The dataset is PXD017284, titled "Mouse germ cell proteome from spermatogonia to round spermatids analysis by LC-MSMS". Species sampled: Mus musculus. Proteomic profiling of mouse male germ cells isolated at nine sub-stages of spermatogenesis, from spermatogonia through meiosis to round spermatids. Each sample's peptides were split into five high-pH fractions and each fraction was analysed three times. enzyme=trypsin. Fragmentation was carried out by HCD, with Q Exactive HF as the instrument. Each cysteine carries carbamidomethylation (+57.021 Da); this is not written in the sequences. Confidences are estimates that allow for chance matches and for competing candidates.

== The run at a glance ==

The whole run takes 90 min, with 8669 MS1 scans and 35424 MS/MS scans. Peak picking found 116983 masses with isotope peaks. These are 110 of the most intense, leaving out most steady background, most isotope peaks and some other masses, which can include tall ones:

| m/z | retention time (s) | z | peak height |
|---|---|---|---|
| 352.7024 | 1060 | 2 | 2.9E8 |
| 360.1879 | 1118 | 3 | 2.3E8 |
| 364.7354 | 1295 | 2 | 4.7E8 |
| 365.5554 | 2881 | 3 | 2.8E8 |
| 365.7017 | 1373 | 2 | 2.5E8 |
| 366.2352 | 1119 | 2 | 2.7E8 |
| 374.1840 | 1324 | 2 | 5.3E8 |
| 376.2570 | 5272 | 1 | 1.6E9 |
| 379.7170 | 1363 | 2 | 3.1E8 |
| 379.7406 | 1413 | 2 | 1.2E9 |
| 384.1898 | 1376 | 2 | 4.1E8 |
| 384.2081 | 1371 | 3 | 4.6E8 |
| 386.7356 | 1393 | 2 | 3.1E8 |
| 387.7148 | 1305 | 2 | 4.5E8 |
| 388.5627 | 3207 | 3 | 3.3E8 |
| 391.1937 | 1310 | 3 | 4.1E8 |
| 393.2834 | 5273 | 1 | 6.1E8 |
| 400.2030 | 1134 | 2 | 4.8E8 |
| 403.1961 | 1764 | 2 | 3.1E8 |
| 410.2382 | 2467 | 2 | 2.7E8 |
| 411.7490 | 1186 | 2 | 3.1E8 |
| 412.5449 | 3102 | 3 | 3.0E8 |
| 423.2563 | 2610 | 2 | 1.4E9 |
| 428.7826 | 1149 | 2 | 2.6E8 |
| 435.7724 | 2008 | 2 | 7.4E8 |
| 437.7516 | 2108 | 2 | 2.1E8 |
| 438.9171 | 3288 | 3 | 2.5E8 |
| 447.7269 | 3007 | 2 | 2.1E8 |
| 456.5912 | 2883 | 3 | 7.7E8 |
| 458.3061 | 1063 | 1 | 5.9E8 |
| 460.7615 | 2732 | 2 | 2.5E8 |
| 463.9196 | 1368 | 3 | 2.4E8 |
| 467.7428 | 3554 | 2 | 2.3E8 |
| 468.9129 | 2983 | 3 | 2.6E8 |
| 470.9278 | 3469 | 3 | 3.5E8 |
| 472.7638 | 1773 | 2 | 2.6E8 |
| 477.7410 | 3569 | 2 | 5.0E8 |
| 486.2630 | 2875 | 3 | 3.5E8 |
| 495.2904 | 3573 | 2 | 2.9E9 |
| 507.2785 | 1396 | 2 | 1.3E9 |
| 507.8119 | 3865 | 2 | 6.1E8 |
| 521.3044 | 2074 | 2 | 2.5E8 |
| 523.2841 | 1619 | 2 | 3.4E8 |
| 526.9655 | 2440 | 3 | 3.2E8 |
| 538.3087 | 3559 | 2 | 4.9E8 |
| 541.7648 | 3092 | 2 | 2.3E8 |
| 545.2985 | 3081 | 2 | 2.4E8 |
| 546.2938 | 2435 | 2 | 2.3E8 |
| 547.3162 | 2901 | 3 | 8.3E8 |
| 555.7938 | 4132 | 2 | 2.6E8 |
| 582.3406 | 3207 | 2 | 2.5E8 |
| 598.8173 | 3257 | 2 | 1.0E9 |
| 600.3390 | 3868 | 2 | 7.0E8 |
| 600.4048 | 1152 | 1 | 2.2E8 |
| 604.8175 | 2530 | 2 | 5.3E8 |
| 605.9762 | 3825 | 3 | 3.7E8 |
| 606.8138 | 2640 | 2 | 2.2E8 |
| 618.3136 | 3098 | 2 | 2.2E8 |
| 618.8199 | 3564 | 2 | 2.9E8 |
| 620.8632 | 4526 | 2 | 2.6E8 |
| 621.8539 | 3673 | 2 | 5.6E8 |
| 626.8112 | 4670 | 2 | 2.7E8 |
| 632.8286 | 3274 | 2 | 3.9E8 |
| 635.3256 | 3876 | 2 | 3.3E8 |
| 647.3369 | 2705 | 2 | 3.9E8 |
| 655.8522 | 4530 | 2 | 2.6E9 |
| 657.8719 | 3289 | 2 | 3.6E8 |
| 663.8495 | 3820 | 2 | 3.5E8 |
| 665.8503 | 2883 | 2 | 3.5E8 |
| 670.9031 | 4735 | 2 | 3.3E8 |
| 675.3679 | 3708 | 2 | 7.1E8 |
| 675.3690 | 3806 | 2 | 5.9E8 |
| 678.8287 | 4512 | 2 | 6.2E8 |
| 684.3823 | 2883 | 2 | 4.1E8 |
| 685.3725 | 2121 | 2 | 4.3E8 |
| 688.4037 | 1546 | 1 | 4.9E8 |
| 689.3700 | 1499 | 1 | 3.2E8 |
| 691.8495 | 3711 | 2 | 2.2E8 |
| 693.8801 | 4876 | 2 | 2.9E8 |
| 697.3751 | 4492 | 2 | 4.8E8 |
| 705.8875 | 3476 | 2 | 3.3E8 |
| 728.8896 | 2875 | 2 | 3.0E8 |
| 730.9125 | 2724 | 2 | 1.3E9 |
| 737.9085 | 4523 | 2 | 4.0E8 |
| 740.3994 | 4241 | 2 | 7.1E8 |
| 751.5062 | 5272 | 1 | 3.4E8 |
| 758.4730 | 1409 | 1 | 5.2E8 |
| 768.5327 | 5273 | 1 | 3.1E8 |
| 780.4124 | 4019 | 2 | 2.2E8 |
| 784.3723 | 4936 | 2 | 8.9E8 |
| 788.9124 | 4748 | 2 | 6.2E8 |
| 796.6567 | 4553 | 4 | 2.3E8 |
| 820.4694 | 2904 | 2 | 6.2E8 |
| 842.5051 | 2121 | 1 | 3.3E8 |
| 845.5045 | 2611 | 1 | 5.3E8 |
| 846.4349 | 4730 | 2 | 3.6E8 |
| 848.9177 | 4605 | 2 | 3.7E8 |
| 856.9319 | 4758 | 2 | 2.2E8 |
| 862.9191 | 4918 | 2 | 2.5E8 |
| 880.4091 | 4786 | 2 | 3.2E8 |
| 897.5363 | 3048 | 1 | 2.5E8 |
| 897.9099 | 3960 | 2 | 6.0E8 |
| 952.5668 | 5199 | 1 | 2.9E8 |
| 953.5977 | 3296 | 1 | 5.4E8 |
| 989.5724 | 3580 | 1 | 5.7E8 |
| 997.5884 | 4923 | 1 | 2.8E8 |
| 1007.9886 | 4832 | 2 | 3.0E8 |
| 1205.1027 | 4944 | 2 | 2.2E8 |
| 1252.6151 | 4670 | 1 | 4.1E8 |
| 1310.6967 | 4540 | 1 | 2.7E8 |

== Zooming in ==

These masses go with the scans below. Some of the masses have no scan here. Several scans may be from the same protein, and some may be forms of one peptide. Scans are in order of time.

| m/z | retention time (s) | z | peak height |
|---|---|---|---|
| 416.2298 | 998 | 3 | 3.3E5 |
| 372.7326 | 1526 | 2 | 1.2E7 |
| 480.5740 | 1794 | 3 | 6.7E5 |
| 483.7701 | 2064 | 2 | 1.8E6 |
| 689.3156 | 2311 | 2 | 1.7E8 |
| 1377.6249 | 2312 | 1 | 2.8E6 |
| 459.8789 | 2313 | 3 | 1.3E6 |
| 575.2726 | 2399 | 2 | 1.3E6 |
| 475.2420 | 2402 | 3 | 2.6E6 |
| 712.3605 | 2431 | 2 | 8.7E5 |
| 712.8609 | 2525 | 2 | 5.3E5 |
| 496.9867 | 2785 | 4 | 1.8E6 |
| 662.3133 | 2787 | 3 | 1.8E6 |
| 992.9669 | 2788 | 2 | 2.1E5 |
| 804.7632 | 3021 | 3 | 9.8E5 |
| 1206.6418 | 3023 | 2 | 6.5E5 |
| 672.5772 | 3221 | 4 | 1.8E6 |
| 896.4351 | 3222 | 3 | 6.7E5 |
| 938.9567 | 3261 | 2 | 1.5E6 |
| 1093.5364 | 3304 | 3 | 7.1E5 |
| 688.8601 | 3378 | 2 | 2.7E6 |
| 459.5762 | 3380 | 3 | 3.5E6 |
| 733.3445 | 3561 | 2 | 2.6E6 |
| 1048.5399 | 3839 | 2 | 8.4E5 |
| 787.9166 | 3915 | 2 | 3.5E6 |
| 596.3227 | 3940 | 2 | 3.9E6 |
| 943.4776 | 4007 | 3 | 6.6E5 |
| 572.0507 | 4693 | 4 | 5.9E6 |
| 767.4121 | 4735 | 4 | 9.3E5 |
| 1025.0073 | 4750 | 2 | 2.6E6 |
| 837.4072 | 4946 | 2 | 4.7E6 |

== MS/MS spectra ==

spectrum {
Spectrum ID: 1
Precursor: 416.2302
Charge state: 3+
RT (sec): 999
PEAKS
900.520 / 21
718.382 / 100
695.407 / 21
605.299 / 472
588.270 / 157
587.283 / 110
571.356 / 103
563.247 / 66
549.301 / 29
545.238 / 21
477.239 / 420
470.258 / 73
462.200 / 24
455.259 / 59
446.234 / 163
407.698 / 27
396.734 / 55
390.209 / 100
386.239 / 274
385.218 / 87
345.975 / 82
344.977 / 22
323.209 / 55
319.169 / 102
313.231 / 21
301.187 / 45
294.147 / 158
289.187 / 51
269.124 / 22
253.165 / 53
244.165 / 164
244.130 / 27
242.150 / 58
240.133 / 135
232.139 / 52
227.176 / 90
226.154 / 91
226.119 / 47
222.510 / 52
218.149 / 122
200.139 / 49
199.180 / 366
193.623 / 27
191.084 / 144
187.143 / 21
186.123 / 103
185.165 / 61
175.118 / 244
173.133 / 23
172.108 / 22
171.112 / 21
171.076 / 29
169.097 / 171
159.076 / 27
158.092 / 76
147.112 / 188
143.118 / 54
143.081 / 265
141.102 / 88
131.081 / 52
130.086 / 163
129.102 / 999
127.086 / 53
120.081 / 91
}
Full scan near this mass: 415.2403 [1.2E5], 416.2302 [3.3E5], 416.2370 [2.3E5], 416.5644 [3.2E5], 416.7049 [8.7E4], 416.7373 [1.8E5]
Assigned peaks: 147.112 is y1, 218.149 is y2, 289.187 is y3, 386.239 is y4, 193.623 is y4^2+, 571.356 is y6, 900.520 is y9, 462.200 is b4, 563.247 is b5, 129.102 is y1-H2O, 130.086 is y1-NH3, 200.139 is y2-H2O, 545.238 is b5-H2O, 191.084 is a2
Best match: SMKDTLGKPAAK
How sure: 0.99

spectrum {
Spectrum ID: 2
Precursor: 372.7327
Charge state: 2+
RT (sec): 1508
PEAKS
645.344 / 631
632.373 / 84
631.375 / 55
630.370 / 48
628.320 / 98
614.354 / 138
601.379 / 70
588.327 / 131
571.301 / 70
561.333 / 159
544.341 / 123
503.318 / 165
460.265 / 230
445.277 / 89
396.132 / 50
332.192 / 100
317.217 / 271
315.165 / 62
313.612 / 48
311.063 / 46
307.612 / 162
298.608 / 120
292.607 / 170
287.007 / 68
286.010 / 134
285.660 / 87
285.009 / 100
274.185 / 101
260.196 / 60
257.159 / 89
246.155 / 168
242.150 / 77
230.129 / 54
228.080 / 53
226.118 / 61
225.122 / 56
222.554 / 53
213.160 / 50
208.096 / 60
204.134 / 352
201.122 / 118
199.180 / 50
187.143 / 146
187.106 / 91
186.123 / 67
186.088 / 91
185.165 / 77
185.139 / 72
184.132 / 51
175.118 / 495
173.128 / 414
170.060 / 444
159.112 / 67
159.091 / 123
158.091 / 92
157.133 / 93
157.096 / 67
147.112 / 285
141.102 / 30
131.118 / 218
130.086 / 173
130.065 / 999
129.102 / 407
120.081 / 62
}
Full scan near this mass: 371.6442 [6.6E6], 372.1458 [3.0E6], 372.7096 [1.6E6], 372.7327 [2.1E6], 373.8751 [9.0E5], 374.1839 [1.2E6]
Assigned peaks: 147.112 is y1, 204.134 is y2, 317.217 is y3, 503.318 is y5, 631.375 is y6, 242.150 is b2, 129.102 is y1-H2O, 130.086 is y1-NH3, 186.123 is y2-H2O, 187.106 is y2-NH3, 614.354 is y6-NH3, 225.122 is b2-NH3
Best match: LQSVLGK
How sure: 0.75

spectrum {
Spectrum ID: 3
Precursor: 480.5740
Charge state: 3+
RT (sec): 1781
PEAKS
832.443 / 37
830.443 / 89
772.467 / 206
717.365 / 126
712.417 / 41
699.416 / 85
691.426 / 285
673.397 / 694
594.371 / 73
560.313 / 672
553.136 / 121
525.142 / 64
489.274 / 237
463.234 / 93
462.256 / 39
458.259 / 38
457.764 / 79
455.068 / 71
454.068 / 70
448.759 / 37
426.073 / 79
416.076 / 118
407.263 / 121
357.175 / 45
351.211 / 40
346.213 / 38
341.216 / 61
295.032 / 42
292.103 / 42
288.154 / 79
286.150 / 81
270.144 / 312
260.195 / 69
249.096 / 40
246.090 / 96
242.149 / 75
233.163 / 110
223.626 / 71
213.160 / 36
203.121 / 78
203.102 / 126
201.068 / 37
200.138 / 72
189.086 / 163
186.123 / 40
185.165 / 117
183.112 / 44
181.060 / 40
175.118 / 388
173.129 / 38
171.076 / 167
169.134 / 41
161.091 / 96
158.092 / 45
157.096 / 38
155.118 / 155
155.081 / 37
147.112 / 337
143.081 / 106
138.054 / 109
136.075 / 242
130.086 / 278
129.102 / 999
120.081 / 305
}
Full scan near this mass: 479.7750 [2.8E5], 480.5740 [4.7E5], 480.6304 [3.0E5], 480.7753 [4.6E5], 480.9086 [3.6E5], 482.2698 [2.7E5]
Assigned peaks: 147.112 is y1, 341.216 is y3, 594.371 is y5, 691.426 is y6, 346.213 is y6^2+, 246.090 is b2, 129.102 is y1-H2O, 130.086 is y1-NH3
Best match: MNLENM[Oxidation]PPRPPK
How sure: 0.90

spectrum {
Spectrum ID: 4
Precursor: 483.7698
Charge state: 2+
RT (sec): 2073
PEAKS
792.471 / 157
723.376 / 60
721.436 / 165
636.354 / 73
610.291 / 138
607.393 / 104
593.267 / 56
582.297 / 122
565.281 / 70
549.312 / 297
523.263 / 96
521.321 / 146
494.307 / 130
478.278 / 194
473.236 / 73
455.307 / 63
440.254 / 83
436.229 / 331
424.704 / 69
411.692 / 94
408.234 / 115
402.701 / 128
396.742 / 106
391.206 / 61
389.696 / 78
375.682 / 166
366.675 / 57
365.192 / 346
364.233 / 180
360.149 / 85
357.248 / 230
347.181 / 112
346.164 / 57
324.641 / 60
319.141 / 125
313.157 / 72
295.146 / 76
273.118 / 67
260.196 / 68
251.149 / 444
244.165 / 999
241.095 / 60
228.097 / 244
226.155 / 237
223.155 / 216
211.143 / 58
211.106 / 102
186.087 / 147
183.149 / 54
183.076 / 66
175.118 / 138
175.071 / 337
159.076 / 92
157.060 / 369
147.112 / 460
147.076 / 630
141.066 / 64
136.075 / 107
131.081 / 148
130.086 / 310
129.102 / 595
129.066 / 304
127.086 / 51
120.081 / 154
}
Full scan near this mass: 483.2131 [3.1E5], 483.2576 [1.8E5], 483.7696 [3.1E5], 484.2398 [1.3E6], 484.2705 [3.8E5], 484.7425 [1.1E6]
Assigned peaks: 147.112 is y1, 244.165 is y2, 357.248 is y3, 494.307 is y4, 473.236 is b4, 610.291 is b5, 723.376 is b6, 129.102 is y1-H2O, 130.086 is y1-NH3, 226.155 is y2-H2O, 593.267 is b5-NH3, 582.297 is a5
Best match: EQKSHLPK
How sure: 0.95

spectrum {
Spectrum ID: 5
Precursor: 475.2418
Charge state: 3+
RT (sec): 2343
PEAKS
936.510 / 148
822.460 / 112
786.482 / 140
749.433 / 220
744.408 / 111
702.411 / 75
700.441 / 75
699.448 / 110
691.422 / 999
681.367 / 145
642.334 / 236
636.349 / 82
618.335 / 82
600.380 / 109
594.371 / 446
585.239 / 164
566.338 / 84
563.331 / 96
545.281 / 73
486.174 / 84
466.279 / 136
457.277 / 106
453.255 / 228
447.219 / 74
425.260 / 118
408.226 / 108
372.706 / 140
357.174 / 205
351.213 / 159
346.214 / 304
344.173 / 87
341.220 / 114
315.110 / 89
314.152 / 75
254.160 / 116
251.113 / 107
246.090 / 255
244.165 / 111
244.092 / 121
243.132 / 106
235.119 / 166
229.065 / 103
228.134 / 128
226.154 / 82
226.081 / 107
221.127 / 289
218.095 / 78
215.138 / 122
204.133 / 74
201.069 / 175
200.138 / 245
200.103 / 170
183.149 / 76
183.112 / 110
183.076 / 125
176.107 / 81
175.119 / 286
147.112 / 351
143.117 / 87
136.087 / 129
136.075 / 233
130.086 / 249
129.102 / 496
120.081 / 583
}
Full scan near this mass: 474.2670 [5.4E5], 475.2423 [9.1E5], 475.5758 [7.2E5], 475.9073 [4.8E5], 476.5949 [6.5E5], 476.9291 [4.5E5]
Compared with scan 3, this peptide measures about 16.00 Da lighter. The peaks in common include that scan's b2, y1, y3, y5, y6 and y6^2+.
Assigned peaks: 147.112 is y1, 244.165 is y2, 341.220 is y3, 594.371 is y5, 691.422 is y6, 346.214 is y6^2+, 822.460 is y7, 936.510 is y8, 246.090 is b2, 129.102 is y1-H2O, 130.086 is y1-NH3, 226.154 is y2-H2O, 229.065 is b2-NH3, 218.095 is a2, 351.213 is internal PPR, 357.174 is internal NLE
Best match: MNLENMPPRPPK
How sure: 0.99
Likely co-fragmented peptide: RPGAALDPGCVIAK (3+, m/z 475.59): 254.160 is b2, 453.255 is b5, 566.338 is b6, 681.367 is b7, 744.408 is y7

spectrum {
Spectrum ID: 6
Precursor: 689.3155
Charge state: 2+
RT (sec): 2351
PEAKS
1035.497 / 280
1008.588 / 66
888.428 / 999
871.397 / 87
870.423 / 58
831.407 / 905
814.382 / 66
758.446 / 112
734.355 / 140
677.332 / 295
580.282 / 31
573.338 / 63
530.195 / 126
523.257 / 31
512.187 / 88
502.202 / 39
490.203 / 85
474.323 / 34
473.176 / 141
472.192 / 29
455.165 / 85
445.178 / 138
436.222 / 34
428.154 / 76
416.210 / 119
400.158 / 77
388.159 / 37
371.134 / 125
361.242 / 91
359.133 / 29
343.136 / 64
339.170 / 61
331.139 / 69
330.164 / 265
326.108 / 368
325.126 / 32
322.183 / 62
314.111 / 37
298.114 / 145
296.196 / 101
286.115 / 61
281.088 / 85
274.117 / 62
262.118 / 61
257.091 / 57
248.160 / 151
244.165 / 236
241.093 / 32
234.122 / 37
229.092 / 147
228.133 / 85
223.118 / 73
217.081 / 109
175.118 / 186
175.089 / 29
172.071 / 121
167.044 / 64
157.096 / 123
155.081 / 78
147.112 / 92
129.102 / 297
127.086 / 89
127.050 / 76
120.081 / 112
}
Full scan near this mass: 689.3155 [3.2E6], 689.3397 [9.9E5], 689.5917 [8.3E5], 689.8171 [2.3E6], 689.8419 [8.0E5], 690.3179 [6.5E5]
Assigned peaks: 175.118 is y1, 322.183 is y2, 523.257 is y4, 580.282 is y5, 677.332 is y6, 734.355 is y7, 831.407 is y8, 416.210 is y8^2+, 888.428 is y9, 1035.497 is y10, 172.071 is b3, 229.092 is b4, 343.136 is b5, 490.203 is b6, 814.382 is y8-NH3, 870.423 is y9-H2O, 871.397 is y9-NH3, 325.126 is b5-H2O, 326.108 is b5-NH3, 472.192 is b6-H2O, 473.176 is b6-NH3, 530.195 is b7-NH3, 127.086 is internal GP-CO, 155.081 is internal GP, 234.122 is internal NF-CO, 262.118 is internal NF, 286.115 is internal GGGN, 120.081 is immonium F
Best match: GGGGNFGPGPGSNFR
How sure: 0.99

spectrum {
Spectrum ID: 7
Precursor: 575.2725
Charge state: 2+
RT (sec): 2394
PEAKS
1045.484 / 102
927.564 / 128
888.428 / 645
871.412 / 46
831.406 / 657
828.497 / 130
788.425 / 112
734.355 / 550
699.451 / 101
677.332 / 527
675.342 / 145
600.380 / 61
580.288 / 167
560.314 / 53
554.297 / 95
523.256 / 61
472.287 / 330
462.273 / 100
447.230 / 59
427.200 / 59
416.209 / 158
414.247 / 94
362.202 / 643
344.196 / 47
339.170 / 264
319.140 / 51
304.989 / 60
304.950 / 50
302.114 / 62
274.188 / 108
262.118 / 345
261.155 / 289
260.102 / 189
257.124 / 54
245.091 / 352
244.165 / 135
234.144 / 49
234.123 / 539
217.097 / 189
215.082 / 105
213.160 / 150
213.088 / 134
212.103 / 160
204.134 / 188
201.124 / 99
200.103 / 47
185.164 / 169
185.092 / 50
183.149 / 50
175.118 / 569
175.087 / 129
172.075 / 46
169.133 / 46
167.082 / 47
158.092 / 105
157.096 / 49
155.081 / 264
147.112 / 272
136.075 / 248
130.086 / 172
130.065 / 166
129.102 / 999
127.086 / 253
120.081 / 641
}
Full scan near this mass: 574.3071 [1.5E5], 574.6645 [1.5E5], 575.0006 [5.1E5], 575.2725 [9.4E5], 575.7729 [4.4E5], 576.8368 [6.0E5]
Against scan 6, the neutral mass is about 228.09 Da lighter. Shared peaks include scan 6's y1, y4, y5, y6, y7, y8, y8^2+ and y9. Shifted by that mass: that scan's b6 to 262.118 (b2 here).
Assigned peaks: 175.118 is y1, 523.256 is y4, 580.288 is y5, 677.332 is y6, 339.170 is y6^2+, 734.355 is y7, 831.406 is y8, 416.209 is y8^2+, 888.428 is y9, 262.118 is b2, 319.140 is b3, 158.092 is y1-NH3, 871.412 is y9-NH3, 245.091 is b2-NH3, 302.114 is b3-NH3, 234.123 is a2, 127.086 is internal GP-CO, 155.081 is internal GP, 212.103 is internal GPG, 120.081 is immonium F
Best match: NFGPGPGSNFR
How sure: 0.99

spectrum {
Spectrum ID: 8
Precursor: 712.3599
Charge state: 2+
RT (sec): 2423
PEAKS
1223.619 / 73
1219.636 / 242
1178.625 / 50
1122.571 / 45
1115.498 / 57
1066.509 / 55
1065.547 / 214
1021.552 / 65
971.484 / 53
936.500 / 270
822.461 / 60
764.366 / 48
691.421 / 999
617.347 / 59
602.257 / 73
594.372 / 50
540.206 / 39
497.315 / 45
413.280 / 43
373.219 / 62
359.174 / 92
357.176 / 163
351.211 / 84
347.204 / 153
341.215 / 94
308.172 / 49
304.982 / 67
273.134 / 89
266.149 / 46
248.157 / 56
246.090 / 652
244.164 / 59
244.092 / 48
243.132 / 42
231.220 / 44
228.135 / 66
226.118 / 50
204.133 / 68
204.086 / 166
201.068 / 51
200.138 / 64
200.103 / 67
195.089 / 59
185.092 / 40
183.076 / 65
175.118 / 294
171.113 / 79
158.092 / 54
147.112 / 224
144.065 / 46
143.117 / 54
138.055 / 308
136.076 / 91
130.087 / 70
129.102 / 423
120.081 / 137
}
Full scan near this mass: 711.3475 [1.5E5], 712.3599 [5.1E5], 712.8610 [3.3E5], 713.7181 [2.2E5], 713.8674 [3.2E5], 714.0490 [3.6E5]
The same neutral mass as scan 5, in a different charge state. Recurring here: scan 5's b2, y1, y2, y3, y5, y6, y7 and y8.
Assigned peaks: 147.112 is y1, 244.164 is y2, 341.215 is y3, 497.315 is y4, 594.372 is y5, 691.421 is y6, 822.461 is y7, 936.500 is y8, 1065.547 is y9, 1178.625 is y10, 246.090 is b2, 359.174 is b3, 602.257 is b5, 129.102 is y1-H2O, 130.087 is y1-NH3, 200.138 is internal NL-CO, 228.135 is internal NL, 243.132 is internal LE, 244.092 is internal EN, 351.211 is internal PPR, 357.176 is internal NLE
Best match: MNLENMPPRPPK
How sure: 0.99

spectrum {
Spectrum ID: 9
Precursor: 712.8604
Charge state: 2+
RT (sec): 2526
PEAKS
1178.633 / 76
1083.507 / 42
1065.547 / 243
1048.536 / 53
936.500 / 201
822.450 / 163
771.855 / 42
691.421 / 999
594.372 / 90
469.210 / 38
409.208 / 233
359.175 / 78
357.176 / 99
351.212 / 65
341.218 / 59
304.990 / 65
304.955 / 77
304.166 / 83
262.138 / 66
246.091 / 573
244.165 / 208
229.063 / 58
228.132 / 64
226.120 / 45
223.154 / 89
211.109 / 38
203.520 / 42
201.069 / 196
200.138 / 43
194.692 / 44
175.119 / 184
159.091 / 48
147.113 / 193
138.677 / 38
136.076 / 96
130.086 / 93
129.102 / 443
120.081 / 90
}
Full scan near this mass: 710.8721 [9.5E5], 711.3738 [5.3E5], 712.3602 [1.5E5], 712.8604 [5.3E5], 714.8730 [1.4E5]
Assigned peaks: 147.113 is y1, 244.165 is y2, 341.218 is y3, 594.372 is y5, 691.421 is y6, 936.500 is y8, 1065.547 is y9, 1178.633 is y10, 246.091 is b2, 359.175 is b3, 1083.507 is b9, 129.102 is y1-H2O, 130.086 is y1-NH3, 229.063 is b2-NH3, 200.138 is internal NL-CO, 228.132 is internal NL, 351.212 is internal PPR, 357.176 is internal NLE
Best match: MNLENMPPRPPK picked at isotope +1
How sure: 0.99

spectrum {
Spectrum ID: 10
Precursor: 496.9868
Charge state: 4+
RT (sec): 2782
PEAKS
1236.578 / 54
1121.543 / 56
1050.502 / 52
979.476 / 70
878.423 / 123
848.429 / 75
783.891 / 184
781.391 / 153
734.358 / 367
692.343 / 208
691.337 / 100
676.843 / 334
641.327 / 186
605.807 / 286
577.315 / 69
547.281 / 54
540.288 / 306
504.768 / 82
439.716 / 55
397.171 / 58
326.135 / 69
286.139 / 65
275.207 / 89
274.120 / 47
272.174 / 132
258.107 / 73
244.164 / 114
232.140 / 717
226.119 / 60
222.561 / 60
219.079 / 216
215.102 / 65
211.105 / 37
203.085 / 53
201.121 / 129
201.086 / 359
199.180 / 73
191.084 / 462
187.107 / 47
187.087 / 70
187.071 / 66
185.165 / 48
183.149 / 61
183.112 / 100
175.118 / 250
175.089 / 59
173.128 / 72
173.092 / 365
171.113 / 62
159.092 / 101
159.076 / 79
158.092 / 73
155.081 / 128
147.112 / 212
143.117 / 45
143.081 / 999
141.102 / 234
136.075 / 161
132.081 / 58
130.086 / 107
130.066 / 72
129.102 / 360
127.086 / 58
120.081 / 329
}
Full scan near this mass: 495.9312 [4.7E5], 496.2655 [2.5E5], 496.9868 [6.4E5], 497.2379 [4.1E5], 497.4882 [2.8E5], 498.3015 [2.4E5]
Assigned peaks: 175.118 is y1, 232.140 is y2, 547.281 is y5, 781.391 is y7, 504.768 is y9^2+, 540.288 is y10^2+, 605.807 is y11^2+, 641.327 is y12^2+, 676.843 is y13^2+, 734.358 is y14^2+, 783.891 is y15^2+, 219.079 is b2, 158.092 is y1-NH3, 191.084 is a2, 258.107 is internal DAA, 274.120 is internal AAM, 286.139 is internal VDA
Best match: SMAEVDAAMAARPHSIDGR
How sure: 0.99

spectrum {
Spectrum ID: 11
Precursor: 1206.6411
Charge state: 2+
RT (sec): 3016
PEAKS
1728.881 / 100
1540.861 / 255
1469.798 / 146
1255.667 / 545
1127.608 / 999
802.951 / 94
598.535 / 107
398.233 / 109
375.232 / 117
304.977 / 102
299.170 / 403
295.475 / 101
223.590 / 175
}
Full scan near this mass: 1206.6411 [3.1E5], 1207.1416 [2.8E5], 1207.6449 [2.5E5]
Assigned peaks: 375.232 is y3, 1127.608 is y10, 1255.667 is y11, 1469.798 is y13, 299.170 is b3, 398.233 is b4
Best match: GLQVGQTSTATIQPSQQAQIVTR
How sure: 0.90

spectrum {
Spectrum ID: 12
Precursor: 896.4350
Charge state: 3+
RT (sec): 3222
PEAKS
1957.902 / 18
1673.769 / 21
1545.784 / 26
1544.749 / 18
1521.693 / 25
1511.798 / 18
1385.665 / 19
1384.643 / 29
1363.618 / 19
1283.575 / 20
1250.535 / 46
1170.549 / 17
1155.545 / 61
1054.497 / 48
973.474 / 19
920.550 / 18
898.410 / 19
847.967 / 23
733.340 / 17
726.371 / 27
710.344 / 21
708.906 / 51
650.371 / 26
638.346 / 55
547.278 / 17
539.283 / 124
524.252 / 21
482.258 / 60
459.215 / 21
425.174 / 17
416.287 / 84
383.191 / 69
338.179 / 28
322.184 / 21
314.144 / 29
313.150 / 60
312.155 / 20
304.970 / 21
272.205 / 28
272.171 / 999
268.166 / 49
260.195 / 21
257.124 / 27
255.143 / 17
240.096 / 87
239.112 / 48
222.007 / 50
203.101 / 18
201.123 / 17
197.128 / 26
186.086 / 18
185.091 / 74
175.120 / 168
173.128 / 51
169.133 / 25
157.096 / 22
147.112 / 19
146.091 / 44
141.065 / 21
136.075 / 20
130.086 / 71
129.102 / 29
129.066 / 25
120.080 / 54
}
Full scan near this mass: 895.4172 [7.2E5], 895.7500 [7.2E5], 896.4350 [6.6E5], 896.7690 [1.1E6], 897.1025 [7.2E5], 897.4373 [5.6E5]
Assigned peaks: 175.120 is y1, 272.171 is y2, 524.252 is y4, 898.410 is y7, 1054.497 is y9, 1155.545 is y10, 1384.643 is y12, 1521.693 is y13, 203.101 is b2, 459.215 is b4, 255.143 is y2-NH3, 1170.549 is y20-NH3^2+, 185.091 is b2-H2O, 313.150 is b3-H2O, 1673.769 is b15-NH3, 129.102 is internal GV-CO, 157.096 is internal GV, 186.086 is internal QG, 239.112 is internal HT, 257.124 is internal QQ, 314.144 is internal QQG, 120.080 is immonium F, 136.075 is immonium Y
Best match: TTQQGQVYFLHTQTGVSTWHDPR
How sure: 0.99

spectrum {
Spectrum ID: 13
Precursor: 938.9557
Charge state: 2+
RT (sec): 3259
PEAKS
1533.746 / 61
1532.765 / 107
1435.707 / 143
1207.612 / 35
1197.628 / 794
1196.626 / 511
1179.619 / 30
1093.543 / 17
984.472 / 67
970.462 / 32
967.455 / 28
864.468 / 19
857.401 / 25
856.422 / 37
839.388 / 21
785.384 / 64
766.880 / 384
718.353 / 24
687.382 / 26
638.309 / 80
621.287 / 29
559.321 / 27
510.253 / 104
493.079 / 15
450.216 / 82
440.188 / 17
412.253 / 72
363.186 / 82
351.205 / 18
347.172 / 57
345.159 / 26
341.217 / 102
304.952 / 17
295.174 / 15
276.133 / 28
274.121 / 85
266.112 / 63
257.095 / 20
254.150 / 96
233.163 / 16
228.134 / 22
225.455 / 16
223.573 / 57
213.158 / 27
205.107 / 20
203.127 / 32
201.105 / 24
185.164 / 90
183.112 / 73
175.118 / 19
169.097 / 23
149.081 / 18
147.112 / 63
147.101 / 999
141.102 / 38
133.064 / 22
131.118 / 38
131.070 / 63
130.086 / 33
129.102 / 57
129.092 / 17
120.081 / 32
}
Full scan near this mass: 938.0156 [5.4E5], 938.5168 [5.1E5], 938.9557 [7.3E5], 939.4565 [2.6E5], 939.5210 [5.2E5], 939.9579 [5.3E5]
Assigned peaks: 147.112 is y1, 363.186 is y3, 450.216 is y4, 864.468 is y8, 1207.612 is y11, 1435.707 is y13, 718.353 is y13^2+, 1532.765 is y14, 766.880 is y14^2+, 274.121 is b2, 345.159 is b3, 129.102 is y1-H2O, 130.086 is y1-NH3
Best match: LCAPPMNTQTSLLSSEK
How sure: 0.99

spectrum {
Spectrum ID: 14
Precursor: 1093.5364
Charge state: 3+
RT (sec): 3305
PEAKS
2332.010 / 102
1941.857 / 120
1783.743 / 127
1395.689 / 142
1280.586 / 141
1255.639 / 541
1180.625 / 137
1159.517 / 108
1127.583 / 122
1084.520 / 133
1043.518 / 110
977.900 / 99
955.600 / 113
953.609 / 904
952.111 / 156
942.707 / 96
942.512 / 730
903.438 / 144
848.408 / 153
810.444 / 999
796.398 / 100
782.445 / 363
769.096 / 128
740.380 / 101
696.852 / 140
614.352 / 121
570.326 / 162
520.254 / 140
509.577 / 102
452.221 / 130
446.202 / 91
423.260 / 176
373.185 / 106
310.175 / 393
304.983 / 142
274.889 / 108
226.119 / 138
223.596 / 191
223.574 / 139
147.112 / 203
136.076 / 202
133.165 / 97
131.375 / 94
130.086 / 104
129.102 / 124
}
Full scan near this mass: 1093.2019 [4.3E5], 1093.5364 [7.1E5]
Assigned peaks: 147.112 is y1, 310.175 is y2, 423.260 is y3, 570.326 is y4, 942.512 is y7, 1180.625 is y9, 1395.689 is y11, 810.444 is b8, 1127.583 is b11, 1255.639 is b12, 696.852 is b13^2+, 848.408 is b16^2+, 129.102 is y1-H2O, 130.086 is y1-NH3, 782.445 is a8, 226.119 is internal PQ, 373.185 is internal PQF, 446.202 is internal PGYQ, 452.221 is internal VNTH, 520.254 is internal PQFF, 796.398 is internal PQFFIY, 136.076 is immonium Y
Best match: VSRPEAAVPGYQHSSESVNTHTPQFFIYK picked at isotope +2
How sure: 0.90

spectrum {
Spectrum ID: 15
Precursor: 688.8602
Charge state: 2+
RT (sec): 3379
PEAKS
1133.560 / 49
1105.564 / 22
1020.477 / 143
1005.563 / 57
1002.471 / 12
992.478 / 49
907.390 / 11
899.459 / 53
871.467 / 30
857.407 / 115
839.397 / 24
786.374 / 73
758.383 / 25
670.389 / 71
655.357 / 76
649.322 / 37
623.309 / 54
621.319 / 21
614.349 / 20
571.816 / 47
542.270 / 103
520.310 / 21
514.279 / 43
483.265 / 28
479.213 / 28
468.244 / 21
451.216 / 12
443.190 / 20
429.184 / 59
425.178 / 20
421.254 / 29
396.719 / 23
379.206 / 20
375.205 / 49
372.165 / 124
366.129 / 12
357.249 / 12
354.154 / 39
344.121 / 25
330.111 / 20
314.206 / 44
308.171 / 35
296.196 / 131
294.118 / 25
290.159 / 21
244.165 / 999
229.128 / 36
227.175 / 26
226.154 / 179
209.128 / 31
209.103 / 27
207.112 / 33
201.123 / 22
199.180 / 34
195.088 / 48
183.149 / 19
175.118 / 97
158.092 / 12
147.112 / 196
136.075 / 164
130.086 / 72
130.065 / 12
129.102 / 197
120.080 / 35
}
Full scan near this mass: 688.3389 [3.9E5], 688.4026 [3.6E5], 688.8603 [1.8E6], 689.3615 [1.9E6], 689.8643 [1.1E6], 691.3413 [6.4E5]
Assigned peaks: 147.112 is y1, 244.165 is y2, 357.249 is y3, 520.310 is y4, 1005.563 is y9, 571.816 is y10^2+, 372.165 is b3, 429.184 is b4, 542.270 is b5, 655.357 is b6, 857.407 is b8, 1020.477 is b9, 1133.560 is b10, 129.102 is y1-H2O, 130.086 is y1-NH3, 226.154 is y2-H2O, 354.154 is b3-H2O, 839.397 is b8-H2O, 1002.471 is b9-H2O, 207.112 is a2, 514.279 is a5, 992.478 is a9, 1105.564 is a10, 195.088 is internal HG, 199.180 is internal LI-CO, 201.123 is internal IS, 209.103 is internal AH, 227.175 is internal LI, 296.196 is internal LIS-H2O, 308.171 is internal HGL, 314.206 is internal LIS, 366.129 is internal SDY, 379.206 is internal AHGL, 421.254 is internal HGLI, 479.213 is internal ISDY, 136.075 is immonium Y
Best match: YAHGLISDYIPK
How sure: 0.99

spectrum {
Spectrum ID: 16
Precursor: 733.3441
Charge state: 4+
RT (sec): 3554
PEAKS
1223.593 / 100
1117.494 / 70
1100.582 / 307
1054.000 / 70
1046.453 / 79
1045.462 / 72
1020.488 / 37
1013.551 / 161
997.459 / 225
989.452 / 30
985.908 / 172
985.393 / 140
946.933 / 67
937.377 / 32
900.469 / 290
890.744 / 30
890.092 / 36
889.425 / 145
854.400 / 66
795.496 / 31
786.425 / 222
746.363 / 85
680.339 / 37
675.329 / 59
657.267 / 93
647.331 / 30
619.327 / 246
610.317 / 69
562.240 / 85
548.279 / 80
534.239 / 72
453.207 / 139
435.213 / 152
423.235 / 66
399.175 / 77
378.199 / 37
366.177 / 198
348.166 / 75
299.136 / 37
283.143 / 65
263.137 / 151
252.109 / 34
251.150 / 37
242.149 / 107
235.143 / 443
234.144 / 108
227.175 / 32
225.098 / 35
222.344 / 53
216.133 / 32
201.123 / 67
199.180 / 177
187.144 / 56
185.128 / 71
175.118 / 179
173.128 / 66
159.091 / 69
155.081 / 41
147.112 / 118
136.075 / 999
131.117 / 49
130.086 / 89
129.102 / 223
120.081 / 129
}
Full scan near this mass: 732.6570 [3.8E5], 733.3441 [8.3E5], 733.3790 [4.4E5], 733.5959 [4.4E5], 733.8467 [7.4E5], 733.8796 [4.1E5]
Assigned peaks: 147.112 is y1, 234.144 is y2, 378.199 is y4, 435.213 is y5, 1020.488 is y12, 746.363 is y15^2+, 889.425 is y18^2+, 946.933 is y19^2+, 997.459 is y20^2+, 1054.000 is y21^2+, 890.092 is y25^3+, 263.137 is b2, 129.102 is y1-H2O, 130.086 is y1-NH3, 216.133 is y2-H2O, 235.143 is a2, 173.128 is internal TV-CO, 201.123 is internal TV, 251.150 is internal HI, 252.109 is internal NH, 299.136 is internal PSGG, 399.175 is internal FNH, 562.240 is internal YFNH, 120.081 is immonium F, 136.075 is immonium Y, 159.091 is immonium W
Best match: VYYFNHITN[Deamidated]ASQWERPSGGSTVGGSSK
How sure: 0.75
Also possible: VYYFNHITNASQ[Deamidated]WERPSGGSTVGGSSK, 0.05
Too few site-determining ions to place the modification firmly.

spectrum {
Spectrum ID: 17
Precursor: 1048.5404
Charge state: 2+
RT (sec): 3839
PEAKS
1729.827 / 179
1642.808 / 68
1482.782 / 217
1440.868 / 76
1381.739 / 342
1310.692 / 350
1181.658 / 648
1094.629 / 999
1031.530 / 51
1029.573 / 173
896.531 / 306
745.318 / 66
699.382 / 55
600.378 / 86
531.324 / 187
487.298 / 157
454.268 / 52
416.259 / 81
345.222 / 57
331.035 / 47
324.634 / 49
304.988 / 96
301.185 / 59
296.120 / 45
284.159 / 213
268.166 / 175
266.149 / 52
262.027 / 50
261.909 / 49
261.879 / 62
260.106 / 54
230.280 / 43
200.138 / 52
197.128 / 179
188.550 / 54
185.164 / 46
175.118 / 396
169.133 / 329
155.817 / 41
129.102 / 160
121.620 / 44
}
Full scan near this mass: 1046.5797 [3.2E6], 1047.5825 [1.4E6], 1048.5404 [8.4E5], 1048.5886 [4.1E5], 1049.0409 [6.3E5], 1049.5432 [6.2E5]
Assigned peaks: 175.118 is y1, 345.222 is y3, 416.259 is y4, 487.298 is y5, 600.378 is y6, 896.531 is y9, 1094.629 is y11, 1181.658 is y12, 1310.692 is y13, 1381.739 is y14, 1482.782 is y15, 1642.808 is y16, 1729.827 is y17, 268.166 is b3, 454.268 is b5, 169.133 is internal PV-CO, 197.128 is internal PV, 266.149 is internal PVS-H2O, 284.159 is internal PVS
Best match: GLPVSCTAESPTPQALAAGIR
How sure: 0.99

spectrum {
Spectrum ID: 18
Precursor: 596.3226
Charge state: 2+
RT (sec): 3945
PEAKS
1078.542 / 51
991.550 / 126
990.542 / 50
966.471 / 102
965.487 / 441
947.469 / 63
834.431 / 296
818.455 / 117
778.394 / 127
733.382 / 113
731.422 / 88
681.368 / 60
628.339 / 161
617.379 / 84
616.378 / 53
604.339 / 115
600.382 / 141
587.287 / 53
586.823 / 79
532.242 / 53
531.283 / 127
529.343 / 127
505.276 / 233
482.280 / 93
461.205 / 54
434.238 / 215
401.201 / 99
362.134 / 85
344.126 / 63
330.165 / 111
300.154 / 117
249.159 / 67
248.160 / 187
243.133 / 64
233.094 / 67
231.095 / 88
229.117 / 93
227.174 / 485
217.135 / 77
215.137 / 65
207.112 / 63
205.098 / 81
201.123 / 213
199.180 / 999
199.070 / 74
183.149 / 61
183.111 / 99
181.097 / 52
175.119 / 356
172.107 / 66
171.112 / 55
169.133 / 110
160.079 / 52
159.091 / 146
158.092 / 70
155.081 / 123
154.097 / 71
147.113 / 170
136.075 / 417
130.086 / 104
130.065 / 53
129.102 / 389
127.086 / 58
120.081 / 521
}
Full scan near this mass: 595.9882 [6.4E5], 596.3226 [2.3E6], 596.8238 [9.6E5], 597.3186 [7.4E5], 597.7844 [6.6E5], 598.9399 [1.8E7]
Assigned peaks: 147.113 is y1, 248.160 is y2, 434.238 is y3, 505.276 is y4, 604.339 is y5, 733.382 is y6, 834.431 is y7, 965.487 is y8, 1078.542 is y9, 227.174 is b2, 129.102 is y1-H2O, 130.086 is y1-NH3, 947.469 is y8-H2O, 199.180 is a2, 300.154 is internal EVA, 330.165 is internal TEV, 344.126 is internal MTE-H2O, 362.134 is internal MTE, 401.201 is internal TEVA, 461.205 is internal MTEV, 159.091 is immonium W
Best match: LLMTEVAWTK
How sure: 0.99
Likely co-fragmented peptide: EVFSMAGVVVR (2+, m/z 597.32): 175.119 is y1, 229.117 is b2, 529.343 is y5, 600.382 is y6, 731.422 is y7, 818.455 is y8

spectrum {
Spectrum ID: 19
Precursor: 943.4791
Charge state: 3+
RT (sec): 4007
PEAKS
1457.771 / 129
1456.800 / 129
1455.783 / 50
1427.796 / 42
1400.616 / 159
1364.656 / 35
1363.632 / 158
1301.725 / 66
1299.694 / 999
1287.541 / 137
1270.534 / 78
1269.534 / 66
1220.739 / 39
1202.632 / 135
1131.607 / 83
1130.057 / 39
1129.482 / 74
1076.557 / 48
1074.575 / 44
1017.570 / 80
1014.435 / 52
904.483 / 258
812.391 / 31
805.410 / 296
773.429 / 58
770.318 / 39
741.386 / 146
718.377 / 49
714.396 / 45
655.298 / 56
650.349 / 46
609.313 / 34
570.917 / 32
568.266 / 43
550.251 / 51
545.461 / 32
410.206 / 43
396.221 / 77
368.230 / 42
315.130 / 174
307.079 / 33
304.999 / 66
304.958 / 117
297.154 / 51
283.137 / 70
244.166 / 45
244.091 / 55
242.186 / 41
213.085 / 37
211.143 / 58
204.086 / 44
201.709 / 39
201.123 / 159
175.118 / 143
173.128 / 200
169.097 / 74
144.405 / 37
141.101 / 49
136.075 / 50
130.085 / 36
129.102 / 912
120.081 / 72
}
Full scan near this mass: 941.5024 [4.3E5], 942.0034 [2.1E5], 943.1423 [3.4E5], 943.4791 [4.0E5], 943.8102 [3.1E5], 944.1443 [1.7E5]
Assigned peaks: 175.118 is y1, 718.377 is y6, 805.410 is y7, 904.483 is y8, 1017.570 is y9, 1131.607 is y10, 1202.632 is y11, 1299.694 is y12, 650.349 is y12^2+, 1427.796 is y13, 714.396 is y13^2+, 201.123 is b2, 568.266 is b5, 655.298 is b6, 770.318 is b7, 1014.435 is b9, 1129.482 is b10, 1287.541 is b12, 1400.616 is b13, 550.251 is b5-H2O, 1269.534 is b12-H2O, 173.128 is a2, 141.101 is internal PA-CO, 169.097 is internal PA, 242.186 is internal LK, 283.137 is internal PAN, 396.221 is internal PANL, 1270.534 is b12-H2O 13C
Best match: SLETHSDLMDSALKPANLVSTSQNLR picked at isotope +1
How sure: 0.99

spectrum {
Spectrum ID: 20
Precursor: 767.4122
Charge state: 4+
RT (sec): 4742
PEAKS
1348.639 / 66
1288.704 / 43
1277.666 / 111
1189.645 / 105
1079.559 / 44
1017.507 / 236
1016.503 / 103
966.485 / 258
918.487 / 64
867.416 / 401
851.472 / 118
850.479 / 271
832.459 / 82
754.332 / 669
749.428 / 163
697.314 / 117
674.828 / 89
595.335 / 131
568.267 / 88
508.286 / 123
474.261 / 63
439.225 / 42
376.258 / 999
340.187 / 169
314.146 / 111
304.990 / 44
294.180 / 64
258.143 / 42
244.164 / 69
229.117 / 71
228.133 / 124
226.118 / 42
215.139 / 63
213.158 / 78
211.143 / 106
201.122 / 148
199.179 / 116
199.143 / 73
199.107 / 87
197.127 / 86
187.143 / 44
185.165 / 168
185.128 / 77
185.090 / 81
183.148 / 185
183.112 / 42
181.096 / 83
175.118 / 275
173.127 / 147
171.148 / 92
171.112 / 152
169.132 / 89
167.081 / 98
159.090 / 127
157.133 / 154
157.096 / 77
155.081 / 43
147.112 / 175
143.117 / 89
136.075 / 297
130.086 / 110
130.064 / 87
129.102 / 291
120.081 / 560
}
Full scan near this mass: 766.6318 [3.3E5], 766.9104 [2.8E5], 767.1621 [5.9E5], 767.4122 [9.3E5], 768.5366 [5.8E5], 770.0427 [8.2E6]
Assigned peaks: 175.118 is y1, 439.225 is y3, 568.267 is y4, 697.314 is y5, 754.332 is y6, 867.416 is y7, 966.485 is y8, 1079.559 is y9, 1277.666 is y11, 185.128 is b2, 508.286 is b5, 749.428 is b7, 850.479 is b8, 474.261 is b9^2+, 1189.645 is b11, 595.335 is b11^2+, 1288.704 is b12, 832.459 is b8-H2O, 157.133 is a2, 244.164 is a3, 314.146 is internal QAN, 340.187 is internal PIE, 136.075 is immonium Y
Best match: ALSHVLQTPIEVVQANSPTIVIGEEYTR picked at isotope +2
How sure: 0.98

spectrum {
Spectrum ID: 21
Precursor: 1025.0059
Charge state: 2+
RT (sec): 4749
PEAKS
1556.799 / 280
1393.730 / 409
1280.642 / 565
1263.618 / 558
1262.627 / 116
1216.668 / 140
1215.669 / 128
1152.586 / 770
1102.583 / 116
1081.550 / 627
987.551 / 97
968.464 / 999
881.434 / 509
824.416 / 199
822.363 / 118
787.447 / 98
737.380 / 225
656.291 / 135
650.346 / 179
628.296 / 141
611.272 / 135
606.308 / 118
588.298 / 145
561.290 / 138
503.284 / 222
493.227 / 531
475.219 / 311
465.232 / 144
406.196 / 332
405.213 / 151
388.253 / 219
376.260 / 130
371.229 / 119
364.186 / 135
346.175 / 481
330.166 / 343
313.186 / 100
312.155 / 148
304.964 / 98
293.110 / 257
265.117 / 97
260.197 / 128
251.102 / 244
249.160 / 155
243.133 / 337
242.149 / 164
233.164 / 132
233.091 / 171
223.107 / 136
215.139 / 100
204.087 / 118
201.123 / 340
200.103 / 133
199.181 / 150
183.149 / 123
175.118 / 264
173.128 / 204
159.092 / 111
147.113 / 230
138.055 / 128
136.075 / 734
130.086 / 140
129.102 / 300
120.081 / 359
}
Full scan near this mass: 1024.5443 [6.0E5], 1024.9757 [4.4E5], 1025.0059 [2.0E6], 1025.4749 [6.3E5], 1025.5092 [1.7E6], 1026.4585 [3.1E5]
Assigned peaks: 147.113 is y1, 260.197 is y2, 388.253 is y3, 503.284 is y4, 650.346 is y5, 737.380 is y6, 824.416 is y7, 881.434 is y8, 1152.586 is y11, 1280.642 is y12, 1393.730 is y13, 1556.799 is y14, 251.102 is b2, 364.186 is b3, 493.227 is b4, 656.291 is b5, 968.464 is b8, 1081.550 is b9, 129.102 is y1-H2O, 130.086 is y1-NH3, 371.229 is y3-NH3, 1262.627 is y12-H2O, 1263.618 is y12-NH3, 233.091 is b2-H2O, 346.175 is b3-H2O, 475.219 is b4-H2O, 223.107 is a2, 465.232 is a4, 628.296 is a5, 173.128 is internal SL-CO, 200.103 is internal QA, 201.123 is internal SL, 215.139 is internal LE-CO, 242.149 is internal IQ, 243.133 is internal LE, 265.117 is internal EY-CO, 293.110 is internal EY, 312.155 is internal SLE-H2O, 313.186 is internal IQA, 330.166 is internal SLE, 405.213 is internal YIQ, 406.196 is internal LEY, 120.081 is immonium F, 136.075 is immonium Y
Best match: YSLEYIQALSGSSFDQIK
How sure: 0.99

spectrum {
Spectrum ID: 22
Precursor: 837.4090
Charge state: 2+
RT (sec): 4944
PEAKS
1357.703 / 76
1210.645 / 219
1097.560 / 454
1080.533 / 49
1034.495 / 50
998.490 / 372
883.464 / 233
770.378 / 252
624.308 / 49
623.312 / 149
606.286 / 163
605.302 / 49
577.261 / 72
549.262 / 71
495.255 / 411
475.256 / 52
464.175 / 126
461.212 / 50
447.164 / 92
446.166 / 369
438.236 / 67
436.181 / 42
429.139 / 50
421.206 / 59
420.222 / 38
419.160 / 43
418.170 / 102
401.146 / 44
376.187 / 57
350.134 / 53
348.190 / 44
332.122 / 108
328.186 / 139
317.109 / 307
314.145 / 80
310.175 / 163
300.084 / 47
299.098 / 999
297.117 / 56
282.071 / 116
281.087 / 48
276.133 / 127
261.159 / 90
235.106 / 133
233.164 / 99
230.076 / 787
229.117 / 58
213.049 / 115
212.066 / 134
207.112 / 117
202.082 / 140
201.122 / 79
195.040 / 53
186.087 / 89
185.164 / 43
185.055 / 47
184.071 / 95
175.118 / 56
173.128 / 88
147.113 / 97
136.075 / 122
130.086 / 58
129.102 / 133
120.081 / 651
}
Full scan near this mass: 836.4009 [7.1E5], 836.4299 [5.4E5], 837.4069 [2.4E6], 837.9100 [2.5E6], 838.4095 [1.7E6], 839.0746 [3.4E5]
Assigned peaks: 147.113 is y1, 310.175 is y2, 438.236 is y3, 495.255 is y4, 623.312 is y5, 770.378 is y6, 883.464 is y7, 998.490 is y8, 1097.560 is y9, 1210.645 is y10, 1357.703 is y11, 230.076 is b2, 317.109 is b3, 464.175 is b4, 577.261 is b5, 129.102 is y1-H2O, 130.086 is y1-NH3, 420.222 is y3-H2O, 421.206 is y3-NH3, 606.286 is y5-NH3, 1080.533 is y9-NH3, 212.066 is b2-H2O, 213.049 is b2-NH3, 299.098 is b3-H2O, 300.084 is b3-NH3, 446.166 is b4-H2O, 202.082 is a2, 436.181 is a4, 549.262 is a5, 186.087 is internal QG, 201.122 is internal DL-CO, 207.112 is internal SF-CO, 229.117 is internal DL, 233.164 is internal FI-CO, 235.106 is internal SF, 261.159 is internal FI, 276.133 is internal FQ, 314.145 is internal QGQ, 328.186 is internal IVD, 332.122 is internal DSF-H2O, 348.190 is internal SFI, 350.134 is internal DSF, 376.187 is internal DLF, 461.212 is internal FQGQ, 475.256 is internal FIVD, 120.081 is immonium F, 136.075 is immonium Y
Best match: NDSFIVDLFQGQYK
How sure: 0.99

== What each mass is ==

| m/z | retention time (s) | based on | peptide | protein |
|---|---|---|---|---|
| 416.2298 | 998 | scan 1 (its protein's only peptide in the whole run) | SMKDTLGKPAAK | Poglut1 (rests on one peptide) |
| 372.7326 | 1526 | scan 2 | LQSVLGK (uncertain) | - |
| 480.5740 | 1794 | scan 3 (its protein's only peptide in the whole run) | MNLENM[Oxidation]PPRPPK | Otud6a (rests on one peptide) |
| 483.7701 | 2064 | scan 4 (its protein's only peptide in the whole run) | EQKSHLPK | Kif4-ps (rests on one peptide) |
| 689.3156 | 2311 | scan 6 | GGGGNFGPGPGSNFR | Hnrnpa2b1 |
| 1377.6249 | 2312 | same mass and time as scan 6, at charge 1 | GGGGNFGPGPGSNFR | Hnrnpa2b1 |
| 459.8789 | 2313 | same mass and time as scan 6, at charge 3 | GGGGNFGPGPGSNFR | Hnrnpa2b1 |
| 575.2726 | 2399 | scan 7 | NFGPGPGSNFR | Hnrnpa2b1 |
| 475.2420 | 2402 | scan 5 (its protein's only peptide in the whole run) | MNLENMPPRPPK | Otud6a (rests on one peptide) |
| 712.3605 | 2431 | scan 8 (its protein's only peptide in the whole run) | MNLENMPPRPPK | Otud6a (rests on one peptide) |
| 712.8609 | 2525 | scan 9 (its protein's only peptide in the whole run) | MNLENMPPRPPK picked at isotope +1 | Otud6a (rests on one peptide) |
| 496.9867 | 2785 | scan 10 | SMAEVDAAMAARPHSIDGR | Hnrnpa2b1 |
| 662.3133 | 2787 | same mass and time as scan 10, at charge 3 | SMAEVDAAMAARPHSIDGR | Hnrnpa2b1 |
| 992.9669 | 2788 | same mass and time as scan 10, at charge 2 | SMAEVDAAMAARPHSIDGR | Hnrnpa2b1 |
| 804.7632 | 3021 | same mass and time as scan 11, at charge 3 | GLQVGQTSTATIQPSQQAQIVTR | Tox4 |
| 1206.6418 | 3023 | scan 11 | GLQVGQTSTATIQPSQQAQIVTR | Tox4 |
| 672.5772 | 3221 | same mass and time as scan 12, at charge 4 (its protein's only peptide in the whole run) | TTQQGQVYFLHTQTGVSTWHDPR | Smurf2 (rests on one peptide) |
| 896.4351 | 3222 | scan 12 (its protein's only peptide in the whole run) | TTQQGQVYFLHTQTGVSTWHDPR | Smurf2 (rests on one peptide) |
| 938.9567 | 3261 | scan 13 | LCAPPMNTQTSLLSSEK | Usp19 |
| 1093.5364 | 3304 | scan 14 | VSRPEAAVPGYQHSSESVNTHTPQFFIYK picked at isotope +2 | Usp19 |
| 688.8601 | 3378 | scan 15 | YAHGLISDYIPK | Rnaseh2b |
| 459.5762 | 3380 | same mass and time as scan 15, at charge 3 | YAHGLISDYIPK | Rnaseh2b |
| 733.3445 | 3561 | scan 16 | VYYFNHITN[Deamidated]ASQWERPSGGSTVGGSSK (site uncertain) | Pin1 |
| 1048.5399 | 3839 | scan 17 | GLPVSCTAESPTPQALAAGIR | Uros |
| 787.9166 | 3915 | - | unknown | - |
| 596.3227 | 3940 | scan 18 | LLMTEVAWTK | Ide |
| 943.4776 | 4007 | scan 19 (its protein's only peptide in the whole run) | SLETHSDLMDSALKPANLVSTSQNLR picked at isotope +1 | Scmh1 (rests on one peptide) |
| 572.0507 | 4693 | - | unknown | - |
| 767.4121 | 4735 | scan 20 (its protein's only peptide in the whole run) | ALSHVLQTPIEVVQANSPTIVIGEEYTR picked at isotope +2 | Otud6a (rests on one peptide) |
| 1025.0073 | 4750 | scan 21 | YSLEYIQALSGSSFDQIK | Uros |
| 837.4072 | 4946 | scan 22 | NDSFIVDLFQGQYK | Usp19 |

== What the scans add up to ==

- Scans 3, 5, 8, 9 and 20: 2 peptides of OTU domain-containing protein 6A (Otud6a, Q6IE21). These scans cover residues 84-95 and 225-252 of its 290 residues.
- Scans 6, 7 and 10: 3 peptides of Heterogeneous nuclear ribonucleoproteins A2/B1 (Hnrnpa2b1, O88569). These scans cover residues 71-89 and 214-228 of its 353 residues.
- Scans 13, 14 and 22: 3 peptides of Ubiquitin carboxyl-terminal hydrolase 19 (Usp19, Q3UJD6). These scans cover residues 247-263, 680-693 and 1007-1035 of its 1360 residues.
- Scans 17 and 21: 2 peptides of Uroporphyrinogen-III synthase (Uros, P51163). These scans cover residues 203-220 and 236-256 of its 265 residues.